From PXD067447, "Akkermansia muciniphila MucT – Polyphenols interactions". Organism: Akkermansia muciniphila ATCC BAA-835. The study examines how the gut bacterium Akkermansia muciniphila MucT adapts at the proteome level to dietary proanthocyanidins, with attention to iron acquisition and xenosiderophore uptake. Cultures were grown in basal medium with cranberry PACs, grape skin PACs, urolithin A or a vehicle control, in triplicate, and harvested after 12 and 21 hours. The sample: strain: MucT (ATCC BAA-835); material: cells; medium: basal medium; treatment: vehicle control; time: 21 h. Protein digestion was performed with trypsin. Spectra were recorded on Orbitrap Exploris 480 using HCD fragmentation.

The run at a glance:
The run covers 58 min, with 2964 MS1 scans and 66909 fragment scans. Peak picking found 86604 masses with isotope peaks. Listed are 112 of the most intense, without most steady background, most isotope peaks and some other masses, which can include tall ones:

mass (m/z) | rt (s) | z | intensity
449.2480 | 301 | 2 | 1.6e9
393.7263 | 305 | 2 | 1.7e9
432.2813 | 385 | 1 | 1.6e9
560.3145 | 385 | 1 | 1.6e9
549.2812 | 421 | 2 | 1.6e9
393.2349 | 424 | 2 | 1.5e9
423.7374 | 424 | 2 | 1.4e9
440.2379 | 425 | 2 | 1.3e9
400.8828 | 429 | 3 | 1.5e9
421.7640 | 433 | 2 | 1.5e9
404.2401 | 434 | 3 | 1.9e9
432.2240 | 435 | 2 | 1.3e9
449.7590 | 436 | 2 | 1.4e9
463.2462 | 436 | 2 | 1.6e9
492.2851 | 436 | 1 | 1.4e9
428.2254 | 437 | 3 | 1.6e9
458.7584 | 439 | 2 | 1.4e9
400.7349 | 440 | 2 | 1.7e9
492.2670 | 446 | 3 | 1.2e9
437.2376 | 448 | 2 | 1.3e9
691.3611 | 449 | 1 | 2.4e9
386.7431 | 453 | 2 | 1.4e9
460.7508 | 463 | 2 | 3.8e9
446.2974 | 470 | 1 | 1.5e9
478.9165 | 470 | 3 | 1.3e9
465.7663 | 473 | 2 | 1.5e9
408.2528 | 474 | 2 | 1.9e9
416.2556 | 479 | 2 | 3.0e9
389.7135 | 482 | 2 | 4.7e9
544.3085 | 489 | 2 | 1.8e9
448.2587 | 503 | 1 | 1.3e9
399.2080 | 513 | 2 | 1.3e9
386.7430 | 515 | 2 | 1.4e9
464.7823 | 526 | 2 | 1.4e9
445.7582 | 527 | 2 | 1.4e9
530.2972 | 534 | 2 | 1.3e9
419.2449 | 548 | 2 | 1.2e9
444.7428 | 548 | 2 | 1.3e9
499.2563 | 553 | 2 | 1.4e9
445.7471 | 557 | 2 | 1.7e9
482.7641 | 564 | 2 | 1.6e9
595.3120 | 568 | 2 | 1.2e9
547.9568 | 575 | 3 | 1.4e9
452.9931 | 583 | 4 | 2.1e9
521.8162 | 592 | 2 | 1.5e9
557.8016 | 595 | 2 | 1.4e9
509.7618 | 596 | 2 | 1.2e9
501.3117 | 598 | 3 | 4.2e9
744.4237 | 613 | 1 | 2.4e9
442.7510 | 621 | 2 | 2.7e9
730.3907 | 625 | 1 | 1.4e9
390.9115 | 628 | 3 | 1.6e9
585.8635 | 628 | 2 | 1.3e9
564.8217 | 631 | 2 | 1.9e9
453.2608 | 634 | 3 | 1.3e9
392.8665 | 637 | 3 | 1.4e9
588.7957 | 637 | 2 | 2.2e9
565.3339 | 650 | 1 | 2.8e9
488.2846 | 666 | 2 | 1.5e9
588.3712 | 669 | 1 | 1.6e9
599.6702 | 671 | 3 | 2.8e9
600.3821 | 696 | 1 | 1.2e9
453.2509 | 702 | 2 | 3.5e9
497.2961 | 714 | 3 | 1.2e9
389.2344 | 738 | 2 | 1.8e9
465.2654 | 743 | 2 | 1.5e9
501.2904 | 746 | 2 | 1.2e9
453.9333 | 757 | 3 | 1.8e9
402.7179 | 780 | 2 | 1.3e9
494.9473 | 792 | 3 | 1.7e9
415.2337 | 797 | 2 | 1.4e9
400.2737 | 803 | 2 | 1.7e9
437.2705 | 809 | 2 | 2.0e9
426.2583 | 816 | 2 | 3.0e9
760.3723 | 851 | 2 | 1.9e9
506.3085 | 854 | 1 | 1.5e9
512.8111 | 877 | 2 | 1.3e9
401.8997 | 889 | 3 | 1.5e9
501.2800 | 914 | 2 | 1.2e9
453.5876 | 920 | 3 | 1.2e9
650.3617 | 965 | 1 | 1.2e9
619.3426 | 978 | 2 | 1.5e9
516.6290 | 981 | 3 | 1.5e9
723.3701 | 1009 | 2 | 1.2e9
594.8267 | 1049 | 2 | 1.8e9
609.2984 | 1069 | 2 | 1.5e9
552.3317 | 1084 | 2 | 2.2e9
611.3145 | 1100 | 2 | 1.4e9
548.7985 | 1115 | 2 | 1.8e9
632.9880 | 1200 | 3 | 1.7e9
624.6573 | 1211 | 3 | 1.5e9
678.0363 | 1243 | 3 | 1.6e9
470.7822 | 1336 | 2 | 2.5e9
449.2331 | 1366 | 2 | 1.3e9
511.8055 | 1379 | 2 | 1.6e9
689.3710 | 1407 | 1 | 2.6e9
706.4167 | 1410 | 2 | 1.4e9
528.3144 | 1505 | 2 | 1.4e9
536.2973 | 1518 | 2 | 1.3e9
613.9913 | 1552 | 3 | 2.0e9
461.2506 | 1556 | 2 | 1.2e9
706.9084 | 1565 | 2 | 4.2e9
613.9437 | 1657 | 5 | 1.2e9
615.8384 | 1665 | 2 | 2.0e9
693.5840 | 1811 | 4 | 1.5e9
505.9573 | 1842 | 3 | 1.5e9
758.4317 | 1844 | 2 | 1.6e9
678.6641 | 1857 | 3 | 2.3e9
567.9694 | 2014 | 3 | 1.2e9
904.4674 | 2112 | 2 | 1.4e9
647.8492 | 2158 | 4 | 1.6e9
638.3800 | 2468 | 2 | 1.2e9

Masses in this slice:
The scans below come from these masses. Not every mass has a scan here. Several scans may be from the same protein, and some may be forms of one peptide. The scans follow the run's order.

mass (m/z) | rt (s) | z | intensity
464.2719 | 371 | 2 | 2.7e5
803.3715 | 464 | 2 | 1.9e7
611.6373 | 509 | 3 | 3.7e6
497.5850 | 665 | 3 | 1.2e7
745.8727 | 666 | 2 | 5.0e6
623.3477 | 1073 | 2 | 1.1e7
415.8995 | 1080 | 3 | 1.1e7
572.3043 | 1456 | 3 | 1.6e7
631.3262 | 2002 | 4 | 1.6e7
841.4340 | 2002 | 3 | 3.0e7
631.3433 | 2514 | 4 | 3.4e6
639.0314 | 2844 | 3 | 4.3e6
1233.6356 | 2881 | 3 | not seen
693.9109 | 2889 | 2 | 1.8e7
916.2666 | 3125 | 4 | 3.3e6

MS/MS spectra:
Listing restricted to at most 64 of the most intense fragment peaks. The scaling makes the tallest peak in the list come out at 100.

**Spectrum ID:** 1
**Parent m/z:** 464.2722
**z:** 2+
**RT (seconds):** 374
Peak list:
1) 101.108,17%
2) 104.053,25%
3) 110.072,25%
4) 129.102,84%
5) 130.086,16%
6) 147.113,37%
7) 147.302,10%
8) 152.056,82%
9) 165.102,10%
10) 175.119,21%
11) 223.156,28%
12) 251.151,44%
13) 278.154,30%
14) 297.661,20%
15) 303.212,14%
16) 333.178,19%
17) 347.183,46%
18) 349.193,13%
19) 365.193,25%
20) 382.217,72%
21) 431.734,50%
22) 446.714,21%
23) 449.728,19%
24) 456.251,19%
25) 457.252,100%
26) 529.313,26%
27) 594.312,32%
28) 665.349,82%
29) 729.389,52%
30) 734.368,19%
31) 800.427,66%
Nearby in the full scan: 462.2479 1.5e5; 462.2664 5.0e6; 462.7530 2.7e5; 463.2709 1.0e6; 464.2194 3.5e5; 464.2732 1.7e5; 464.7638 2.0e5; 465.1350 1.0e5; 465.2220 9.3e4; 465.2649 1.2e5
Proposed peptide: no confident match

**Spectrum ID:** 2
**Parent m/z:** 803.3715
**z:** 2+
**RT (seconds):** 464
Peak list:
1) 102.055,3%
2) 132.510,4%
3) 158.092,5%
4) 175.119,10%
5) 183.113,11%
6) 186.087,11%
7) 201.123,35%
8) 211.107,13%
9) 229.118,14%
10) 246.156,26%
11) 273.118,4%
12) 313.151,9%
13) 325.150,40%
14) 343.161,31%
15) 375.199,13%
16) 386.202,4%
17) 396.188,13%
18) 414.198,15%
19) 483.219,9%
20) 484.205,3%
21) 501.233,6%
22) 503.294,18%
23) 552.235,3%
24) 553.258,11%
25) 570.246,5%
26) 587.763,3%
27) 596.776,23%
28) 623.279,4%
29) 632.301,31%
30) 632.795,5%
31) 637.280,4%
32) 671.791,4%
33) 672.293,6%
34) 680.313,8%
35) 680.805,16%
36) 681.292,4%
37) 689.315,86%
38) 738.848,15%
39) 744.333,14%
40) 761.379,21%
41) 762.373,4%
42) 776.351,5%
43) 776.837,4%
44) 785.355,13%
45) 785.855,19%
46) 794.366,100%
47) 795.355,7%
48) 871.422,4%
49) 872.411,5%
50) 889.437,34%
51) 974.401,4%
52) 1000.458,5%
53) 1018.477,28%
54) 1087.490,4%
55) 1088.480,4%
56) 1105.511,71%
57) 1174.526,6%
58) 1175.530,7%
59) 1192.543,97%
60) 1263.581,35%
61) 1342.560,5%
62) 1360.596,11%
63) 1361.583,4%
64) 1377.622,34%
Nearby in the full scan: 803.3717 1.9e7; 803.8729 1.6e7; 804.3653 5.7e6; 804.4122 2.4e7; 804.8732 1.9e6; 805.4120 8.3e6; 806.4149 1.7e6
Proposed peptide: EVNASSEQEEKEAR (99%)
Protein: Ankyrin (Amuc_1063, B2UR04)
Fragment ions:
102.055 → a1
158.092 → y1-NH3
175.119 → y1
186.087 → NA internal
201.123 → a2
211.107 → b2-H2O
229.118 → b2
246.156 → y2
273.118 → NAS internal
325.150 → b3-H2O
343.161 → b3
375.199 → y3
386.202 → a4
396.188 → b4-H2O
414.198 → b4
483.219 → b5-H2O
484.205 → b5-NH3
501.233 → b5
503.294 → y4
553.258 → y9++
570.246 → b6-H2O
596.776 → y10++
671.791 → b12-H2O++
672.293 → b12-H2O++ M+1
680.313 → y12-H2O++
689.315 → y12++
738.848 → y13++
761.379 → y6
794.366 → prec-H2O++
871.422 → y7-H2O
872.411 → y7-NH3
889.437 → y7
974.401 → b9
1018.477 → y8
1088.480 → y9-NH3
1105.511 → y9
1174.526 → y10-H2O
1175.530 → y10-H2O M+1
1192.543 → y10
1263.581 → y11
1360.596 → b12
1377.622 → y12

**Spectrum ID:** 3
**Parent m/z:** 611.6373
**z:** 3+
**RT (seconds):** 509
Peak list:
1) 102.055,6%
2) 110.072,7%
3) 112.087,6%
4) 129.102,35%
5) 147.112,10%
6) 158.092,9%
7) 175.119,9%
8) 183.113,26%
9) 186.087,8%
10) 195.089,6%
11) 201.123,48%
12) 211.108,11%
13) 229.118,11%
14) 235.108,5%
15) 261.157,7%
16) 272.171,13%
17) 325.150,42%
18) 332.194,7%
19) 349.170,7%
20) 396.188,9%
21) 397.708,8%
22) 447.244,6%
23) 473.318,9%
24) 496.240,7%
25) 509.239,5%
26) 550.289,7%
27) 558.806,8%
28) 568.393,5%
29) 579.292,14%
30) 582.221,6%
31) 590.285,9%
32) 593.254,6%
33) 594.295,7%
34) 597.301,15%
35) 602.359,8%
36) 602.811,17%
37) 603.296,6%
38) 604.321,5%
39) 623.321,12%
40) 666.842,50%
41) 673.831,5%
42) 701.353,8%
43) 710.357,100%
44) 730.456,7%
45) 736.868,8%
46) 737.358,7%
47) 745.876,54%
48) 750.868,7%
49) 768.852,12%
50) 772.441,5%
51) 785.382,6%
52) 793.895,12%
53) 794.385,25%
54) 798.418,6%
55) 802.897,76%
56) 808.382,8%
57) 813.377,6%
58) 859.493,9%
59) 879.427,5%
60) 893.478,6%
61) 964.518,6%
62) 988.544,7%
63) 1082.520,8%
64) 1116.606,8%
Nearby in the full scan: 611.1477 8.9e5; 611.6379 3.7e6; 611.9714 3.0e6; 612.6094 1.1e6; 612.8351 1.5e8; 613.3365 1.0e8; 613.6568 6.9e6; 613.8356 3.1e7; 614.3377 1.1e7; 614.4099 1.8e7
Relative to scan 2, the neutral mass is about 227.16 Da heavier. The peaks in common include scan 2's b2. Moved by the same mass: that scan's y2 to 473.318 (y4 here), y3 to 602.359 (y5 here), y4 to 730.456 (y6 here), y6 to 988.544 (y8 here), y7 to 1116.606 (y9 here).
Proposed peptide: EVNASSEQEEKEARVK (99%)
Protein: Ankyrin (Amuc_1063, B2UR04)
Fragment ions:
102.055 → a1
112.087 → imm(R-NH3)
129.102 → y1-H2O
147.112 → y1
158.092 → NA-CO internal
186.087 → NA internal
201.123 → a2
211.108 → b2-H2O
229.118 → b2
325.150 → b3-H2O
396.188 → b4-H2O
473.318 → y4
550.289 → y9-NH3++
558.806 → y9++
602.359 → y5
623.321 → y10++
666.842 → y11++
701.353 → y12-H2O++
710.357 → y12++
730.456 → y6
736.868 → y13-H2O++
737.358 → y13-NH3++
745.876 → y13++
793.895 → y14-H2O++
794.385 → y14-NH3++
802.897 → y14++
859.493 → y7
988.544 → y8
1116.606 → y9

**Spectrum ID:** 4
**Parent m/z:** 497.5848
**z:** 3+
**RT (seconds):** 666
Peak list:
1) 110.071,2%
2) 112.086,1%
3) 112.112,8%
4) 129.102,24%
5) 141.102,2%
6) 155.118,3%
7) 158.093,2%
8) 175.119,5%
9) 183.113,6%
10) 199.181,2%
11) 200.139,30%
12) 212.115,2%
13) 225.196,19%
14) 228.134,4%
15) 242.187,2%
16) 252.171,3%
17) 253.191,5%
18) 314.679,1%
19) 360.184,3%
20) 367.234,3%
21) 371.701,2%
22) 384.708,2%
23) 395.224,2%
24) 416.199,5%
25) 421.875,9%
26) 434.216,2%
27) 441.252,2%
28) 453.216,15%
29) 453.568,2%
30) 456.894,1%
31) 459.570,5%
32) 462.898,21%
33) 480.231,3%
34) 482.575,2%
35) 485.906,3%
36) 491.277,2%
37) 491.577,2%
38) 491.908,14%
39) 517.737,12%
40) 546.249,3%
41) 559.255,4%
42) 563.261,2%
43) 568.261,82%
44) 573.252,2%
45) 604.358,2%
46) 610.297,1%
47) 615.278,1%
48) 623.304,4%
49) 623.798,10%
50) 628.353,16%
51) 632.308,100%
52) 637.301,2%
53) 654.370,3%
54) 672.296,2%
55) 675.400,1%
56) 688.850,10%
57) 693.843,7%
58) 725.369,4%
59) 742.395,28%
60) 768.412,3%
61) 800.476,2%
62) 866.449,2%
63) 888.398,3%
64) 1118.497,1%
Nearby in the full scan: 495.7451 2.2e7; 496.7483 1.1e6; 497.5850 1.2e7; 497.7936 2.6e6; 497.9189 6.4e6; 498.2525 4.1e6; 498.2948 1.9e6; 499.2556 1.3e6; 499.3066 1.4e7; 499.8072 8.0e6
Proposed peptide: NLKTEGEREMAGR (99%)
Protein: ABC transporter permease (Amuc_0182, B2ULY2)
Fragment ions:
112.086 → imm(R-NH3)
158.093 → y1-NH3
175.119 → y1
200.139 → a2
228.134 → b2
242.187 → LK internal
360.184 → y6++
421.875 → y11+++
434.216 → y4
453.216 → y8++
459.570 → y12+++
491.577 → prec-H2O+++
491.908 → prec-NH3+++
517.737 → y9++
559.255 → y10-H2O++
563.261 → y5
568.261 → y10++
623.304 → y11-H2O++
623.798 → y11-NH3++
632.308 → y11++
688.850 → y12++
888.398 → y8-NH3
1118.497 → y10-NH3

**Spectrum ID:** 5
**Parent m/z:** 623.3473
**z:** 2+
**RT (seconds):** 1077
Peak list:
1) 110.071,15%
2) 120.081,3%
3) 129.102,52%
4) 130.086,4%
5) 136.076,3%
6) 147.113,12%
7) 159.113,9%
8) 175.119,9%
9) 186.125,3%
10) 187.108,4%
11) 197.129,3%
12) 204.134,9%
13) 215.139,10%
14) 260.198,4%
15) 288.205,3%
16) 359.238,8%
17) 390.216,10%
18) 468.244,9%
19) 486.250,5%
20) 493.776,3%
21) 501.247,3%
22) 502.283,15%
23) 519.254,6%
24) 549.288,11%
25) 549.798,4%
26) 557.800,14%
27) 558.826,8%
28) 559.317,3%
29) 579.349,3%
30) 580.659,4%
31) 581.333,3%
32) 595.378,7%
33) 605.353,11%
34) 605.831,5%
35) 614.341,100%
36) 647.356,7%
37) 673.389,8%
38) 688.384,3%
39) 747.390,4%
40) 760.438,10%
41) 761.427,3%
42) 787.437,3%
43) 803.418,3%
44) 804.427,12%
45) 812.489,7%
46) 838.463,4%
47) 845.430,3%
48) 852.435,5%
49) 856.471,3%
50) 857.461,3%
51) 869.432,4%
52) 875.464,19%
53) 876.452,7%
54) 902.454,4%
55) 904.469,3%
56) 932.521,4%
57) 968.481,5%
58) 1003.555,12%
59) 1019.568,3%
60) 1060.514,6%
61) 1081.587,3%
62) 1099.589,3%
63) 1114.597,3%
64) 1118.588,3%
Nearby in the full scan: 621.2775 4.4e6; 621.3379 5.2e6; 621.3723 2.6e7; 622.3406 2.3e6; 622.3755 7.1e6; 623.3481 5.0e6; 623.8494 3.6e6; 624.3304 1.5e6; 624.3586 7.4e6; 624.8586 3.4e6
Proposed peptide: ELKDLKEWGK (99%)
Protein: ABC transporter permease (Amuc_0182, B2ULY2)
Fragment ions:
129.102 → y1-H2O
130.086 → y1-NH3
147.113 → y1
186.125 → y2-H2O
187.108 → y2-NH3
204.134 → y2
215.139 → a2
390.216 → y3
468.244 → b4-H2O
486.250 → b4
493.776 → y8-NH3++
501.247 → y4-H2O
502.283 → y8++
519.254 → y4
558.826 → y9++
581.333 → b5-H2O
614.341 → prec-H2O++
647.356 → y5
760.438 → y6
838.463 → b7-H2O
856.471 → b7
857.461 → y7-H2O
875.464 → y7
1003.555 → y8
1081.587 → b9-H2O
1099.589 → b9

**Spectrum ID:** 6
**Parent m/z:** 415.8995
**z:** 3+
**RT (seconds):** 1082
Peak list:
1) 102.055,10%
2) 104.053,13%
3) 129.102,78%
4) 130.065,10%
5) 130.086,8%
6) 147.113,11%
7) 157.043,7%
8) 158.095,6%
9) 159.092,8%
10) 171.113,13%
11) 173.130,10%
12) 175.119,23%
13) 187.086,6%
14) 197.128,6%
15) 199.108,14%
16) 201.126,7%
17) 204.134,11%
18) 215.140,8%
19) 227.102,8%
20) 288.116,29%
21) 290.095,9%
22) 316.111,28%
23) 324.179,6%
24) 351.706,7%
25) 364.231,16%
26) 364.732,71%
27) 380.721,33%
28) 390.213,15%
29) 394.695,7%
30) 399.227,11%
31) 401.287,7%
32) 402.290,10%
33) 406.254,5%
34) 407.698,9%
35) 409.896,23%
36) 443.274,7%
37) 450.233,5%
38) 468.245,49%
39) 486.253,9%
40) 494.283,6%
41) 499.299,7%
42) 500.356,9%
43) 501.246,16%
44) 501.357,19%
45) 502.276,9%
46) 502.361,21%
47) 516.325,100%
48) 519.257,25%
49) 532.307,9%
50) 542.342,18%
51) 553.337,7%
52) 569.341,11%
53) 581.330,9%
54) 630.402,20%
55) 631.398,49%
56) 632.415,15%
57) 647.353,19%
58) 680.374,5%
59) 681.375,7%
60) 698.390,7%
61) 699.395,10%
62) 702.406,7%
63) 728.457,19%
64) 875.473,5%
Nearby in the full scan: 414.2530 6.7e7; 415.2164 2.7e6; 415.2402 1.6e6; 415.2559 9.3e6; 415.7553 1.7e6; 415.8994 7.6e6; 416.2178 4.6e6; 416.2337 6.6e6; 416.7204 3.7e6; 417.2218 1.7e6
The same neutral mass as scan 5, at another charge and at about the same time. Shared peaks include scan 5's b4, y1, y2, y3, y4 and y5.
Proposed peptide: ELKDLKEWGK (99%)
Protein: ABC transporter permease (Amuc_0182, B2ULY2)
Fragment ions:
102.055 → a1
129.102 → y1-H2O
130.086 → y1-NH3
147.113 → y1
159.092 → imm(W)
204.134 → y2
215.140 → a2
324.179 → y5++
380.721 → y6++
390.213 → y3
409.896 → prec-H2O+++
468.245 → b4-H2O
486.253 → b4
501.246 → y4-H2O
519.257 → y4
581.330 → b5-H2O
647.353 → y5

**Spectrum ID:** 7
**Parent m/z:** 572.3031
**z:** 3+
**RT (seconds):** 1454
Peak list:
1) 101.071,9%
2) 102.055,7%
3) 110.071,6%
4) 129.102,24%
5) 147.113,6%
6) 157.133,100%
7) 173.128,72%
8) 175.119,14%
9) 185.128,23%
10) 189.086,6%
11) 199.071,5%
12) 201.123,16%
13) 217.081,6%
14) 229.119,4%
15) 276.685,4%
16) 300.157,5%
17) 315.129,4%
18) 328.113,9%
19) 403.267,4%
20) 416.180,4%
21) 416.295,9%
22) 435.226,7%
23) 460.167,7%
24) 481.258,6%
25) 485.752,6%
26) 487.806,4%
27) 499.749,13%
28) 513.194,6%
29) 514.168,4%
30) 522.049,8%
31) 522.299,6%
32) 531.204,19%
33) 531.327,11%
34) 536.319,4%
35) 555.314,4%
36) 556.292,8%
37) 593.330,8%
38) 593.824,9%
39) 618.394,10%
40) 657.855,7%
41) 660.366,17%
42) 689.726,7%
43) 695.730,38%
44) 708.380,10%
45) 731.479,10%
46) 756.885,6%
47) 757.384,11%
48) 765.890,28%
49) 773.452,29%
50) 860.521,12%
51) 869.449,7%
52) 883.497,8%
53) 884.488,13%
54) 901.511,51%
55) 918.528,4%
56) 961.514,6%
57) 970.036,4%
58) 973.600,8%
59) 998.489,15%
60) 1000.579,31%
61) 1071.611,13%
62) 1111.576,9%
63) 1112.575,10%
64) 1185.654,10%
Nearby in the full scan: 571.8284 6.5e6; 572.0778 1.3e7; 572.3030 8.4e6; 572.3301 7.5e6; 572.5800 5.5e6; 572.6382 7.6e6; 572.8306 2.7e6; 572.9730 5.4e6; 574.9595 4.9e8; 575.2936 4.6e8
Proposed peptide: AIDTENAVQLEDLKR (99%)
Protein: ABC transporter permease (Amuc_0182, B2ULY2)
Fragment ions:
101.071 → imm(Q)
102.055 → imm(E)
157.133 → a2
175.119 → y1
185.128 → b2
189.086 → DT-CO internal
199.071 → DT-H2O internal
217.081 → DT internal
229.119 → ID internal
300.157 → b3
315.129 → ENA internal
416.180 → TENA internal
416.295 → y3
460.167 → DTEN internal
531.327 → y4
536.319 → y9++
593.330 → y10++
657.855 → y11++
660.366 → y5
708.380 → y12++
756.885 → y13-H2O++
757.384 → y13-NH3++
765.890 → y13++
773.452 → y6
883.497 → y7-H2O
884.488 → y7-NH3
901.511 → y7
1000.579 → y8
1071.611 → y9
1185.654 → y10
Apparently also in the isolation window: TVPVRNLSSDELLELSKKQK, 4+, precursor 571.83. Ions: y1 147.113, b2 201.123, y3 403.267, y5 618.394, y6 731.479, y7 860.521, y8 973.600

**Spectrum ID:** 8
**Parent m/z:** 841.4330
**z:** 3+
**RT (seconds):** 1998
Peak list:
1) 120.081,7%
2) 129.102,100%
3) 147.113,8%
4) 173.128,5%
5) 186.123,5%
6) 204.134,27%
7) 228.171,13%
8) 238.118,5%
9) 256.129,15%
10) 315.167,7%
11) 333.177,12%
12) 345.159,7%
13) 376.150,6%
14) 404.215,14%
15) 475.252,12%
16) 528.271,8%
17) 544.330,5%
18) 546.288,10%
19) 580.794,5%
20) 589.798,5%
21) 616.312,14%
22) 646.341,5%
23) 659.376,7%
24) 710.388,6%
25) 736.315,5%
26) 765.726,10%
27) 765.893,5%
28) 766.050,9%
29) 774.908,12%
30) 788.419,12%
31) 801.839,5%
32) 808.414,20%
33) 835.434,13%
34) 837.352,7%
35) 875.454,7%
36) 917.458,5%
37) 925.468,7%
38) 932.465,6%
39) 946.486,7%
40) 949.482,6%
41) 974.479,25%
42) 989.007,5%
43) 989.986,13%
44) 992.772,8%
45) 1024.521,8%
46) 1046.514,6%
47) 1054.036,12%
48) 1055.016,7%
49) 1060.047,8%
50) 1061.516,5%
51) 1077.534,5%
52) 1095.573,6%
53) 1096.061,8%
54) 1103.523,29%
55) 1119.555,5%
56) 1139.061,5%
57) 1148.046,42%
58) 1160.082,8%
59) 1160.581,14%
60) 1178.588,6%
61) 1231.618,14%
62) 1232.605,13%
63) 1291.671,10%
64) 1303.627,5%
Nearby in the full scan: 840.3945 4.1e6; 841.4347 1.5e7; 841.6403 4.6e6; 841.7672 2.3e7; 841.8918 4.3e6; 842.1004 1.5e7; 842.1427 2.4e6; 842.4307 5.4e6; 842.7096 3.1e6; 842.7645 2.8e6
Proposed peptide: VKGMKEFEQTLKEGEELAAAEGK (99%)
Protein: Ankyrin (Amuc_1063, B2UR04)
Fragment ions:
120.081 → imm(F)
129.102 → y1-H2O
147.113 → y1
186.123 → y2-H2O
204.134 → y2
228.171 → b2
315.167 → y3-H2O
333.177 → y3
404.215 → y4
475.252 → y5
544.330 → b5
546.288 → y6
580.794 → b10-H2O++
589.798 → b10++
616.312 → y12++
646.341 → b11++
659.376 → y7
710.388 → b12++
774.908 → b13++
788.419 → y8
808.414 → y22+++
835.434 → prec-H2O+++
917.458 → y9
925.468 → y17++
932.465 → b16++
949.482 → b8
974.479 → y10
989.007 → b17++
989.986 → y18++
1024.521 → b18++
1054.036 → y19++
1060.047 → b19++
1077.534 → b9
1095.573 → b20++
1103.523 → y11
1119.555 → y20++
1139.061 → y21-H2O++
1160.082 → b21++
1160.581 → b10-H2O
1178.588 → b10
1231.618 → y12
1291.671 → b11
Apparently also in the isolation window: VSSLPYDVMNHREAEEMAAGNDASFLHICR, 4+, precursor 841.39. Ions: y4 528.271, y7 875.454, y9 1061.516, y12 1303.627

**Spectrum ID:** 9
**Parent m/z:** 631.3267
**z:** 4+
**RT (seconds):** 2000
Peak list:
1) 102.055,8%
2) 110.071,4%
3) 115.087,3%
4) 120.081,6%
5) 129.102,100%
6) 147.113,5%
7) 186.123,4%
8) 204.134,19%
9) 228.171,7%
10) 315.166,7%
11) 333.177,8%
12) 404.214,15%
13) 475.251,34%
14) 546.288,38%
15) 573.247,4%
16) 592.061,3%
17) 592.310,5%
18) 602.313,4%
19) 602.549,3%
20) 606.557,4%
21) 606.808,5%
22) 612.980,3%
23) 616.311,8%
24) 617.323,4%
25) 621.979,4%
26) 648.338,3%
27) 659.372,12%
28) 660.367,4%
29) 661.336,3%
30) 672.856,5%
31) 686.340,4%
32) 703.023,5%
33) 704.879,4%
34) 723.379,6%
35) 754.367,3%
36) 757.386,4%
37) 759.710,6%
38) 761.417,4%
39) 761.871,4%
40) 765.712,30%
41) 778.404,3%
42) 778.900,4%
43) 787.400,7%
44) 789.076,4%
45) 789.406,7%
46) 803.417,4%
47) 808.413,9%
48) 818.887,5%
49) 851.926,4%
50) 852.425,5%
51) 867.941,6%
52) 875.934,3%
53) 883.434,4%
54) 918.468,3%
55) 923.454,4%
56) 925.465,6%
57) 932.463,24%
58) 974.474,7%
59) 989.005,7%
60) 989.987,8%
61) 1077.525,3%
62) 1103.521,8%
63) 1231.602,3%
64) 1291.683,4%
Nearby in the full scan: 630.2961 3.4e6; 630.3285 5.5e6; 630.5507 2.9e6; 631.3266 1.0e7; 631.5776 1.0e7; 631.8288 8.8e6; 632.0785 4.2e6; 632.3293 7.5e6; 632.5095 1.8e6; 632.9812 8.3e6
The same neutral mass as scan 8, in a different charge state and at about the same time. Recurring here: scan 8's y6, y7, y10, y11, y12++, y17++, y18++ and y22+++.
Proposed peptide: VKGMKEFEQTLKEGEELAAAEGK (99%)
Protein: Ankyrin (Amuc_1063, B2UR04)
Fragment ions:
102.055 → imm(E)
120.081 → imm(F)
129.102 → y1-H2O
147.113 → y1
186.123 → y2-H2O
204.134 → y2
228.171 → b2
315.166 → y3-H2O
333.177 → y3
404.214 → y4
475.251 → y5
546.288 → y6
606.557 → y22++++
606.808 → y22++++ M+1
616.311 → y12++
621.979 → b16+++
659.372 → y7
672.856 → y13++
703.023 → y19+++
723.379 → y14++
765.712 → y21+++
778.404 → y15-H2O++
778.900 → y15-NH3++
787.400 → y15++
803.417 → b14++
808.413 → y22+++
851.926 → y16++
852.425 → y16++ M+1
867.941 → b15++
923.454 → b16-H2O++
925.465 → y17++
932.463 → b16++
974.474 → y10
989.005 → b17++
989.987 → y18++
1103.521 → y11
1291.683 → b11

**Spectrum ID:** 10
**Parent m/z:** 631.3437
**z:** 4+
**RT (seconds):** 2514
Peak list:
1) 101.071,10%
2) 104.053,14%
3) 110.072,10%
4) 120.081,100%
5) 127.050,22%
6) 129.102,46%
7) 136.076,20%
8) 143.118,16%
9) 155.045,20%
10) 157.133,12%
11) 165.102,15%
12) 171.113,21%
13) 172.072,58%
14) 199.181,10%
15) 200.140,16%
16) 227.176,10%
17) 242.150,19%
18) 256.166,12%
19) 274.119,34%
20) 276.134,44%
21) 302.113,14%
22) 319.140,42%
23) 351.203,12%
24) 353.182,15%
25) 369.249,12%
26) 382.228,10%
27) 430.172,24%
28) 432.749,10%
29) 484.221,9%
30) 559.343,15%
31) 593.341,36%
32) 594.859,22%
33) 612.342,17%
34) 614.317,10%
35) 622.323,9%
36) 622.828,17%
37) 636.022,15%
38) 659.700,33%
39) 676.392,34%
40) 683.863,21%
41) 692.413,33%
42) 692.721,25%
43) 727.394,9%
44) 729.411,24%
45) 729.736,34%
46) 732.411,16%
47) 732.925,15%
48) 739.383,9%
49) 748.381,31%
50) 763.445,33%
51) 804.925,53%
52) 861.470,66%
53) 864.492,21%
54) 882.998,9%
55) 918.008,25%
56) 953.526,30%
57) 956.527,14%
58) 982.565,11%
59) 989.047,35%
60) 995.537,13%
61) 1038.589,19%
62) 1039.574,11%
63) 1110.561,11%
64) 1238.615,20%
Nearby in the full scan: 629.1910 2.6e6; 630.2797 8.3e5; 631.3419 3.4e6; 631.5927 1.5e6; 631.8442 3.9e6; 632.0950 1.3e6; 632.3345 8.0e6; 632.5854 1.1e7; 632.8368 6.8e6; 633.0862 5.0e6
Proposed peptide: GNFQVAALLLEKGADMTAVNKFGK (99%)
Protein: Ankyrin (Amuc_1063, B2UR04)
Fragment ions:
101.071 → imm(Q)
104.053 → imm(M)
120.081 → imm(F)
129.102 → y1-H2O
143.118 → VA-CO internal
155.045 → b2-NH3
171.113 → VA internal
172.072 → b2
199.181 → LL-CO internal
227.176 → LL internal
242.150 → VAA internal
256.166 → AAL internal
276.134 → FQ internal
302.113 → b3-NH3
319.140 → b3
351.203 → y3
369.249 → AALL internal
382.228 → y7++
430.172 → b4-NH3
432.749 → y8++
593.341 → y5
612.342 → y17+++
636.022 → y18+++
659.700 → y19+++
683.863 → y13++
692.413 → y6
692.721 → y20+++
739.383 → y14-H2O++
748.381 → y14++
763.445 → y7
804.925 → y15++
861.470 → y16++
864.492 → y8
918.008 → y17++
953.526 → y18++
989.047 → y19++
995.537 → y9
1038.589 → y20++
1110.561 → y10
1238.615 → y12

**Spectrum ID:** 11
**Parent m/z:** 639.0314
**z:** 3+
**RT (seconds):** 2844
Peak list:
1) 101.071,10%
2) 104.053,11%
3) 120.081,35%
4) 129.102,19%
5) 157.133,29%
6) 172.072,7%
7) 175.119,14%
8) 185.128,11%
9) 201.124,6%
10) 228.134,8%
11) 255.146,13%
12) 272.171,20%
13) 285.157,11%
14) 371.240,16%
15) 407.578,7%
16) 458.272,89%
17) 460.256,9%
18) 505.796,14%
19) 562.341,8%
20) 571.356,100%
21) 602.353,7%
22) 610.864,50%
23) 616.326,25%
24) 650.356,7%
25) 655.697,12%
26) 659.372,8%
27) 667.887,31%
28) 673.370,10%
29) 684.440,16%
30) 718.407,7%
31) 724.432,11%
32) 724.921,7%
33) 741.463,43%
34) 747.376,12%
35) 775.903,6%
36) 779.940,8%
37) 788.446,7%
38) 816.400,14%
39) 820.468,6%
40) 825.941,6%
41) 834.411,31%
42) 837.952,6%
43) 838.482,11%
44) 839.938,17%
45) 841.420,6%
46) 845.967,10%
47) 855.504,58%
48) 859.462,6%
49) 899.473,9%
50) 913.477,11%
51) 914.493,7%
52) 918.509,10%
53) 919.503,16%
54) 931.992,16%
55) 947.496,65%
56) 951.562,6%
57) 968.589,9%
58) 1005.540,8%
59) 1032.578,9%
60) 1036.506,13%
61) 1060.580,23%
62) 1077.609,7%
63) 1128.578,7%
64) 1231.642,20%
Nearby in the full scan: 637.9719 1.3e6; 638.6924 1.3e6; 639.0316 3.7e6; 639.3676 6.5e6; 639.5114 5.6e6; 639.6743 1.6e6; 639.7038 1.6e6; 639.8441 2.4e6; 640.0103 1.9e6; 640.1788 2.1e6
Proposed peptide: ASVDRAFSLLNGLLSVPR (99%)
Protein: ABC transporter permease (Amuc_0182, B2ULY2)
Fragment ions:
120.081 → imm(F)
172.072 → NG internal
175.119 → y1
201.124 → SL internal
228.134 → LN internal
255.146 → y2-NH3
272.171 → y2
285.157 → LNG internal
371.240 → y3
458.272 → y4
571.356 → y5
616.326 → b12++
684.440 → y6
724.432 → y7-NH3
741.463 → y7
747.376 → b7
816.400 → b8-H2O
820.468 → y15-H2O++
834.411 → b8
838.482 → y8-NH3
855.504 → y8
919.503 → a9
947.496 → b9
951.562 → y9-NH3
968.589 → y9
1032.578 → a10
1060.580 → b10
1231.642 → b12

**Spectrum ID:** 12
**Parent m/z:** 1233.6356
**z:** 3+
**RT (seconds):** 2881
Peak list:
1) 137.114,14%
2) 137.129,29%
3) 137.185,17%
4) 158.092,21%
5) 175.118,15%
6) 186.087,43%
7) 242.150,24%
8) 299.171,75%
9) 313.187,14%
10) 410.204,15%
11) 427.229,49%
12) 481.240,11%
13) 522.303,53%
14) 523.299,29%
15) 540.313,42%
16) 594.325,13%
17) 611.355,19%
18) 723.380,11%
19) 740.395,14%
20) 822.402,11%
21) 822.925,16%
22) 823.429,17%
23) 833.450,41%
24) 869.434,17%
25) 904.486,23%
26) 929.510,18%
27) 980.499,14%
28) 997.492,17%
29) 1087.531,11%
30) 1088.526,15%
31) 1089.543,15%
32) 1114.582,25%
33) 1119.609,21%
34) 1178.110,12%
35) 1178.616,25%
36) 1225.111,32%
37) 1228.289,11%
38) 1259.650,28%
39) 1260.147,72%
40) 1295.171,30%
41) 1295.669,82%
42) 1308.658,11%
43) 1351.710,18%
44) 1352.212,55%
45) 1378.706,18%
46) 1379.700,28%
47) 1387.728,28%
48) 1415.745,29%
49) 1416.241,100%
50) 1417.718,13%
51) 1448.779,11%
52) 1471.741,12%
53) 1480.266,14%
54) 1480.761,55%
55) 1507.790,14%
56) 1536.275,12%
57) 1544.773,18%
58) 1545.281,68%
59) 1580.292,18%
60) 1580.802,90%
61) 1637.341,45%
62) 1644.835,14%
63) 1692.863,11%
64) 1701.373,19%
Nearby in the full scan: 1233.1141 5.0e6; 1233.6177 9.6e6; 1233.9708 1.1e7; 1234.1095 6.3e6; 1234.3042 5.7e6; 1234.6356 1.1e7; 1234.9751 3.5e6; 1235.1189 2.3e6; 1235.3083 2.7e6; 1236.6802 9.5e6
Proposed peptide: NALQLAEEGALAYQSSFDLTKTEVSKAPVDSFIR (99%)
Protein: Ankyrin (Amuc_1063, B2UR04)
Fragment ions:
158.092 → a2
175.118 → y1
186.087 → b2
242.150 → LQ internal
299.171 → b3
313.187 → ALQ internal
410.204 → b4-NH3
427.229 → b4
522.303 → y4
540.313 → b5
594.325 → b6-NH3
611.355 → b6
740.395 → b7
833.450 → y7
869.434 → b8
904.486 → y8
997.492 → b10
1119.609 → y10
1178.110 → y21++
1178.616 → y21++ M+1
1259.650 → y22++
1260.147 → y22++ M+1
1295.171 → y23++
1295.669 → y23++ M+1
1351.710 → y24++
1352.212 → y24++ M+1
1378.706 → y25-NH3++
1415.745 → y26++
1448.779 → y13
1471.741 → y27-NH3++
1480.266 → y27++
1536.275 → y28-NH3++
1544.773 → y28++
1580.292 → y29++

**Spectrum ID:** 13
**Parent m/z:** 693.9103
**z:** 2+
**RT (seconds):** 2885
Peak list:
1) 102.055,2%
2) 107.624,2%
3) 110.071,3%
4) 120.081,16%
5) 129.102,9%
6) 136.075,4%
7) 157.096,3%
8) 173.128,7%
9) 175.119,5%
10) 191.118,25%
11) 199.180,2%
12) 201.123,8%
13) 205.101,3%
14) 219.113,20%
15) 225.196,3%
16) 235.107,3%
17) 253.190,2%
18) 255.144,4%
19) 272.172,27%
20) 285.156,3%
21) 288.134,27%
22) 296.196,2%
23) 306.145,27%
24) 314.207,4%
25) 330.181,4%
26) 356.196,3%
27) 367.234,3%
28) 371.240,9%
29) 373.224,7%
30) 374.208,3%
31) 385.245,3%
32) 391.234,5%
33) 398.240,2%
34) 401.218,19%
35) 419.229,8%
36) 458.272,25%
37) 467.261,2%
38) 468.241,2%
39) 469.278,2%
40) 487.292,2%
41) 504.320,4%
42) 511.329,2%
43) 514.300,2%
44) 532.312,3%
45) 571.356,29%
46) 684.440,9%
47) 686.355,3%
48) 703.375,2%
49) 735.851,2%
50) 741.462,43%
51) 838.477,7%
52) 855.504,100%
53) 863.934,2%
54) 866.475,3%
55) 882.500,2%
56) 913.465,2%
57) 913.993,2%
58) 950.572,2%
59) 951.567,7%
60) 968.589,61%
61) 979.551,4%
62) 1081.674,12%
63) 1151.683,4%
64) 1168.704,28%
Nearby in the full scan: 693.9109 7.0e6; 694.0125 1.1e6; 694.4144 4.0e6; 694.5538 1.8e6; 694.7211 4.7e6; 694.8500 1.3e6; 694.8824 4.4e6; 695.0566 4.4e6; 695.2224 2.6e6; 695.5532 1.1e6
Compared with scan 11, this peptide measures about 528.27 Da lighter. The peaks in common include scan 11's y2, y3, y4, y5, y6, y7, y8 and y9. Moved by the same mass: that scan's b7 to 219.113 (b2 here), b8 to 306.145 (b3 here), b9 to 419.229 (b4 here), b10 to 532.312 (b5 here), b12 to 703.375 (b7 here).
Proposed peptide: AFSLLNGLLSVPR (99%)
Protein: ABC transporter permease (Amuc_0182, B2ULY2)
Fragment ions:
120.081 → imm(F)
173.128 → SL-CO internal
175.119 → y1
191.118 → a2
201.123 → SL internal
219.113 → b2
235.107 → FS internal
255.144 → y2-NH3
272.172 → y2
285.156 → LNG internal
288.134 → b3-H2O
296.196 → SLL-H2O internal
306.145 → b3
314.207 → SLL internal
371.240 → y3
391.234 → a4
398.240 → LLNG internal
401.218 → b4-H2O
419.229 → b4
458.272 → y4
504.320 → a5
514.300 → b5-H2O
532.312 → b5
571.356 → y5
684.440 → y6
686.355 → b7-NH3
703.375 → b7
741.462 → y7
838.477 → y8-NH3
855.504 → y8
950.572 → y9-H2O
951.567 → y9-NH3
968.589 → y9
1081.674 → y10
1151.683 → y11-NH3
1168.704 → y11

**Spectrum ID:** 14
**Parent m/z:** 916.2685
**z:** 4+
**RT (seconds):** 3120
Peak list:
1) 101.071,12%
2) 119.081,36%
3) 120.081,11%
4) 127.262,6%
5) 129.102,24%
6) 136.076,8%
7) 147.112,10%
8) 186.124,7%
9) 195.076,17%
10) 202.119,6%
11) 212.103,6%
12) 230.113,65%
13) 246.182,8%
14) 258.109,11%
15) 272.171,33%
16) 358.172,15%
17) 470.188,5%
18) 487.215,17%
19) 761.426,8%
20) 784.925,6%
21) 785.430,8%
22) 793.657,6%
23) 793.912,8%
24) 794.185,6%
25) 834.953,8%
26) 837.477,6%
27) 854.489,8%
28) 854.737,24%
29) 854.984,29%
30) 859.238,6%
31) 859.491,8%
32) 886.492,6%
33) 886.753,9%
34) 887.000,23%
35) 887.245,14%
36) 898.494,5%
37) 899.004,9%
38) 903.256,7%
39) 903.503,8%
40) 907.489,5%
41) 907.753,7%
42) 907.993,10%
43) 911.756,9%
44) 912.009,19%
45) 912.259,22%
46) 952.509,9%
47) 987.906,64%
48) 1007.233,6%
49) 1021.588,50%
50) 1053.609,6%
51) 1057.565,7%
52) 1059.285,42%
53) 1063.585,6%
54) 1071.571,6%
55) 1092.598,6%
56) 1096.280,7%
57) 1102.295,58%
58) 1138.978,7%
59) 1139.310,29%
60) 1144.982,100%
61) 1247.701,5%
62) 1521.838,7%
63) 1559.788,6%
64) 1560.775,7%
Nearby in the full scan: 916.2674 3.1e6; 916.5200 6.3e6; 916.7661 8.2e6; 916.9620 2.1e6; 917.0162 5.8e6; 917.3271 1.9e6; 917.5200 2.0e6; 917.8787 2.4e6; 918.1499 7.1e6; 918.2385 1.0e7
Proposed peptide: no peptide assigned

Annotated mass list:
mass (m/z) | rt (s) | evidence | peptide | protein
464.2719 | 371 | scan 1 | unlabelled | -
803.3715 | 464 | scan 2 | EVNASSEQEEKEAR | Ankyrin (B2UR04)
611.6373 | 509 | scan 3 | EVNASSEQEEKEARVK | Ankyrin (B2UR04)
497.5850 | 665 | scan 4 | NLKTEGEREMAGR | ABC transporter permease (B2ULY2)
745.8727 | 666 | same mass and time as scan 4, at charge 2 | NLKTEGEREMAGR | ABC transporter permease (B2ULY2)
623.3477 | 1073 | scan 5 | ELKDLKEWGK | ABC transporter permease (B2ULY2)
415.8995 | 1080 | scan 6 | ELKDLKEWGK | ABC transporter permease (B2ULY2)
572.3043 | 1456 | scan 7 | AIDTENAVQLEDLKR | ABC transporter permease (B2ULY2)
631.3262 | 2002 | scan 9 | VKGMKEFEQTLKEGEELAAAEGK | Ankyrin (B2UR04)
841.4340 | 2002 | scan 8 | VKGMKEFEQTLKEGEELAAAEGK | Ankyrin (B2UR04)
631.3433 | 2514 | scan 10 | GNFQVAALLLEKGADMTAVNKFGK | Ankyrin (B2UR04)
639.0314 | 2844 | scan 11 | ASVDRAFSLLNGLLSVPR | ABC transporter permease (B2ULY2)
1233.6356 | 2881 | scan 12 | NALQLAEEGALAYQSSFDLTKTEVSKAPVDSFIR | Ankyrin (B2UR04)
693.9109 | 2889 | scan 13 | AFSLLNGLLSVPR | ABC transporter permease (B2ULY2)
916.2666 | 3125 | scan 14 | unlabelled | -

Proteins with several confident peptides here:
- Scans 2, 3, 8, 9, 10 and 12: 5 peptides of Ankyrin (Amuc_1063, B2UR04). These scans cover residues 54-90 and 191-248 of its 341 residues.
- Scans 4, 5, 6, 7, 11 and 13: 5 peptides of ABC transporter permease (Amuc_0182, B2ULY2). These scans cover residues 124-138 and 201-241 of its 541 residues.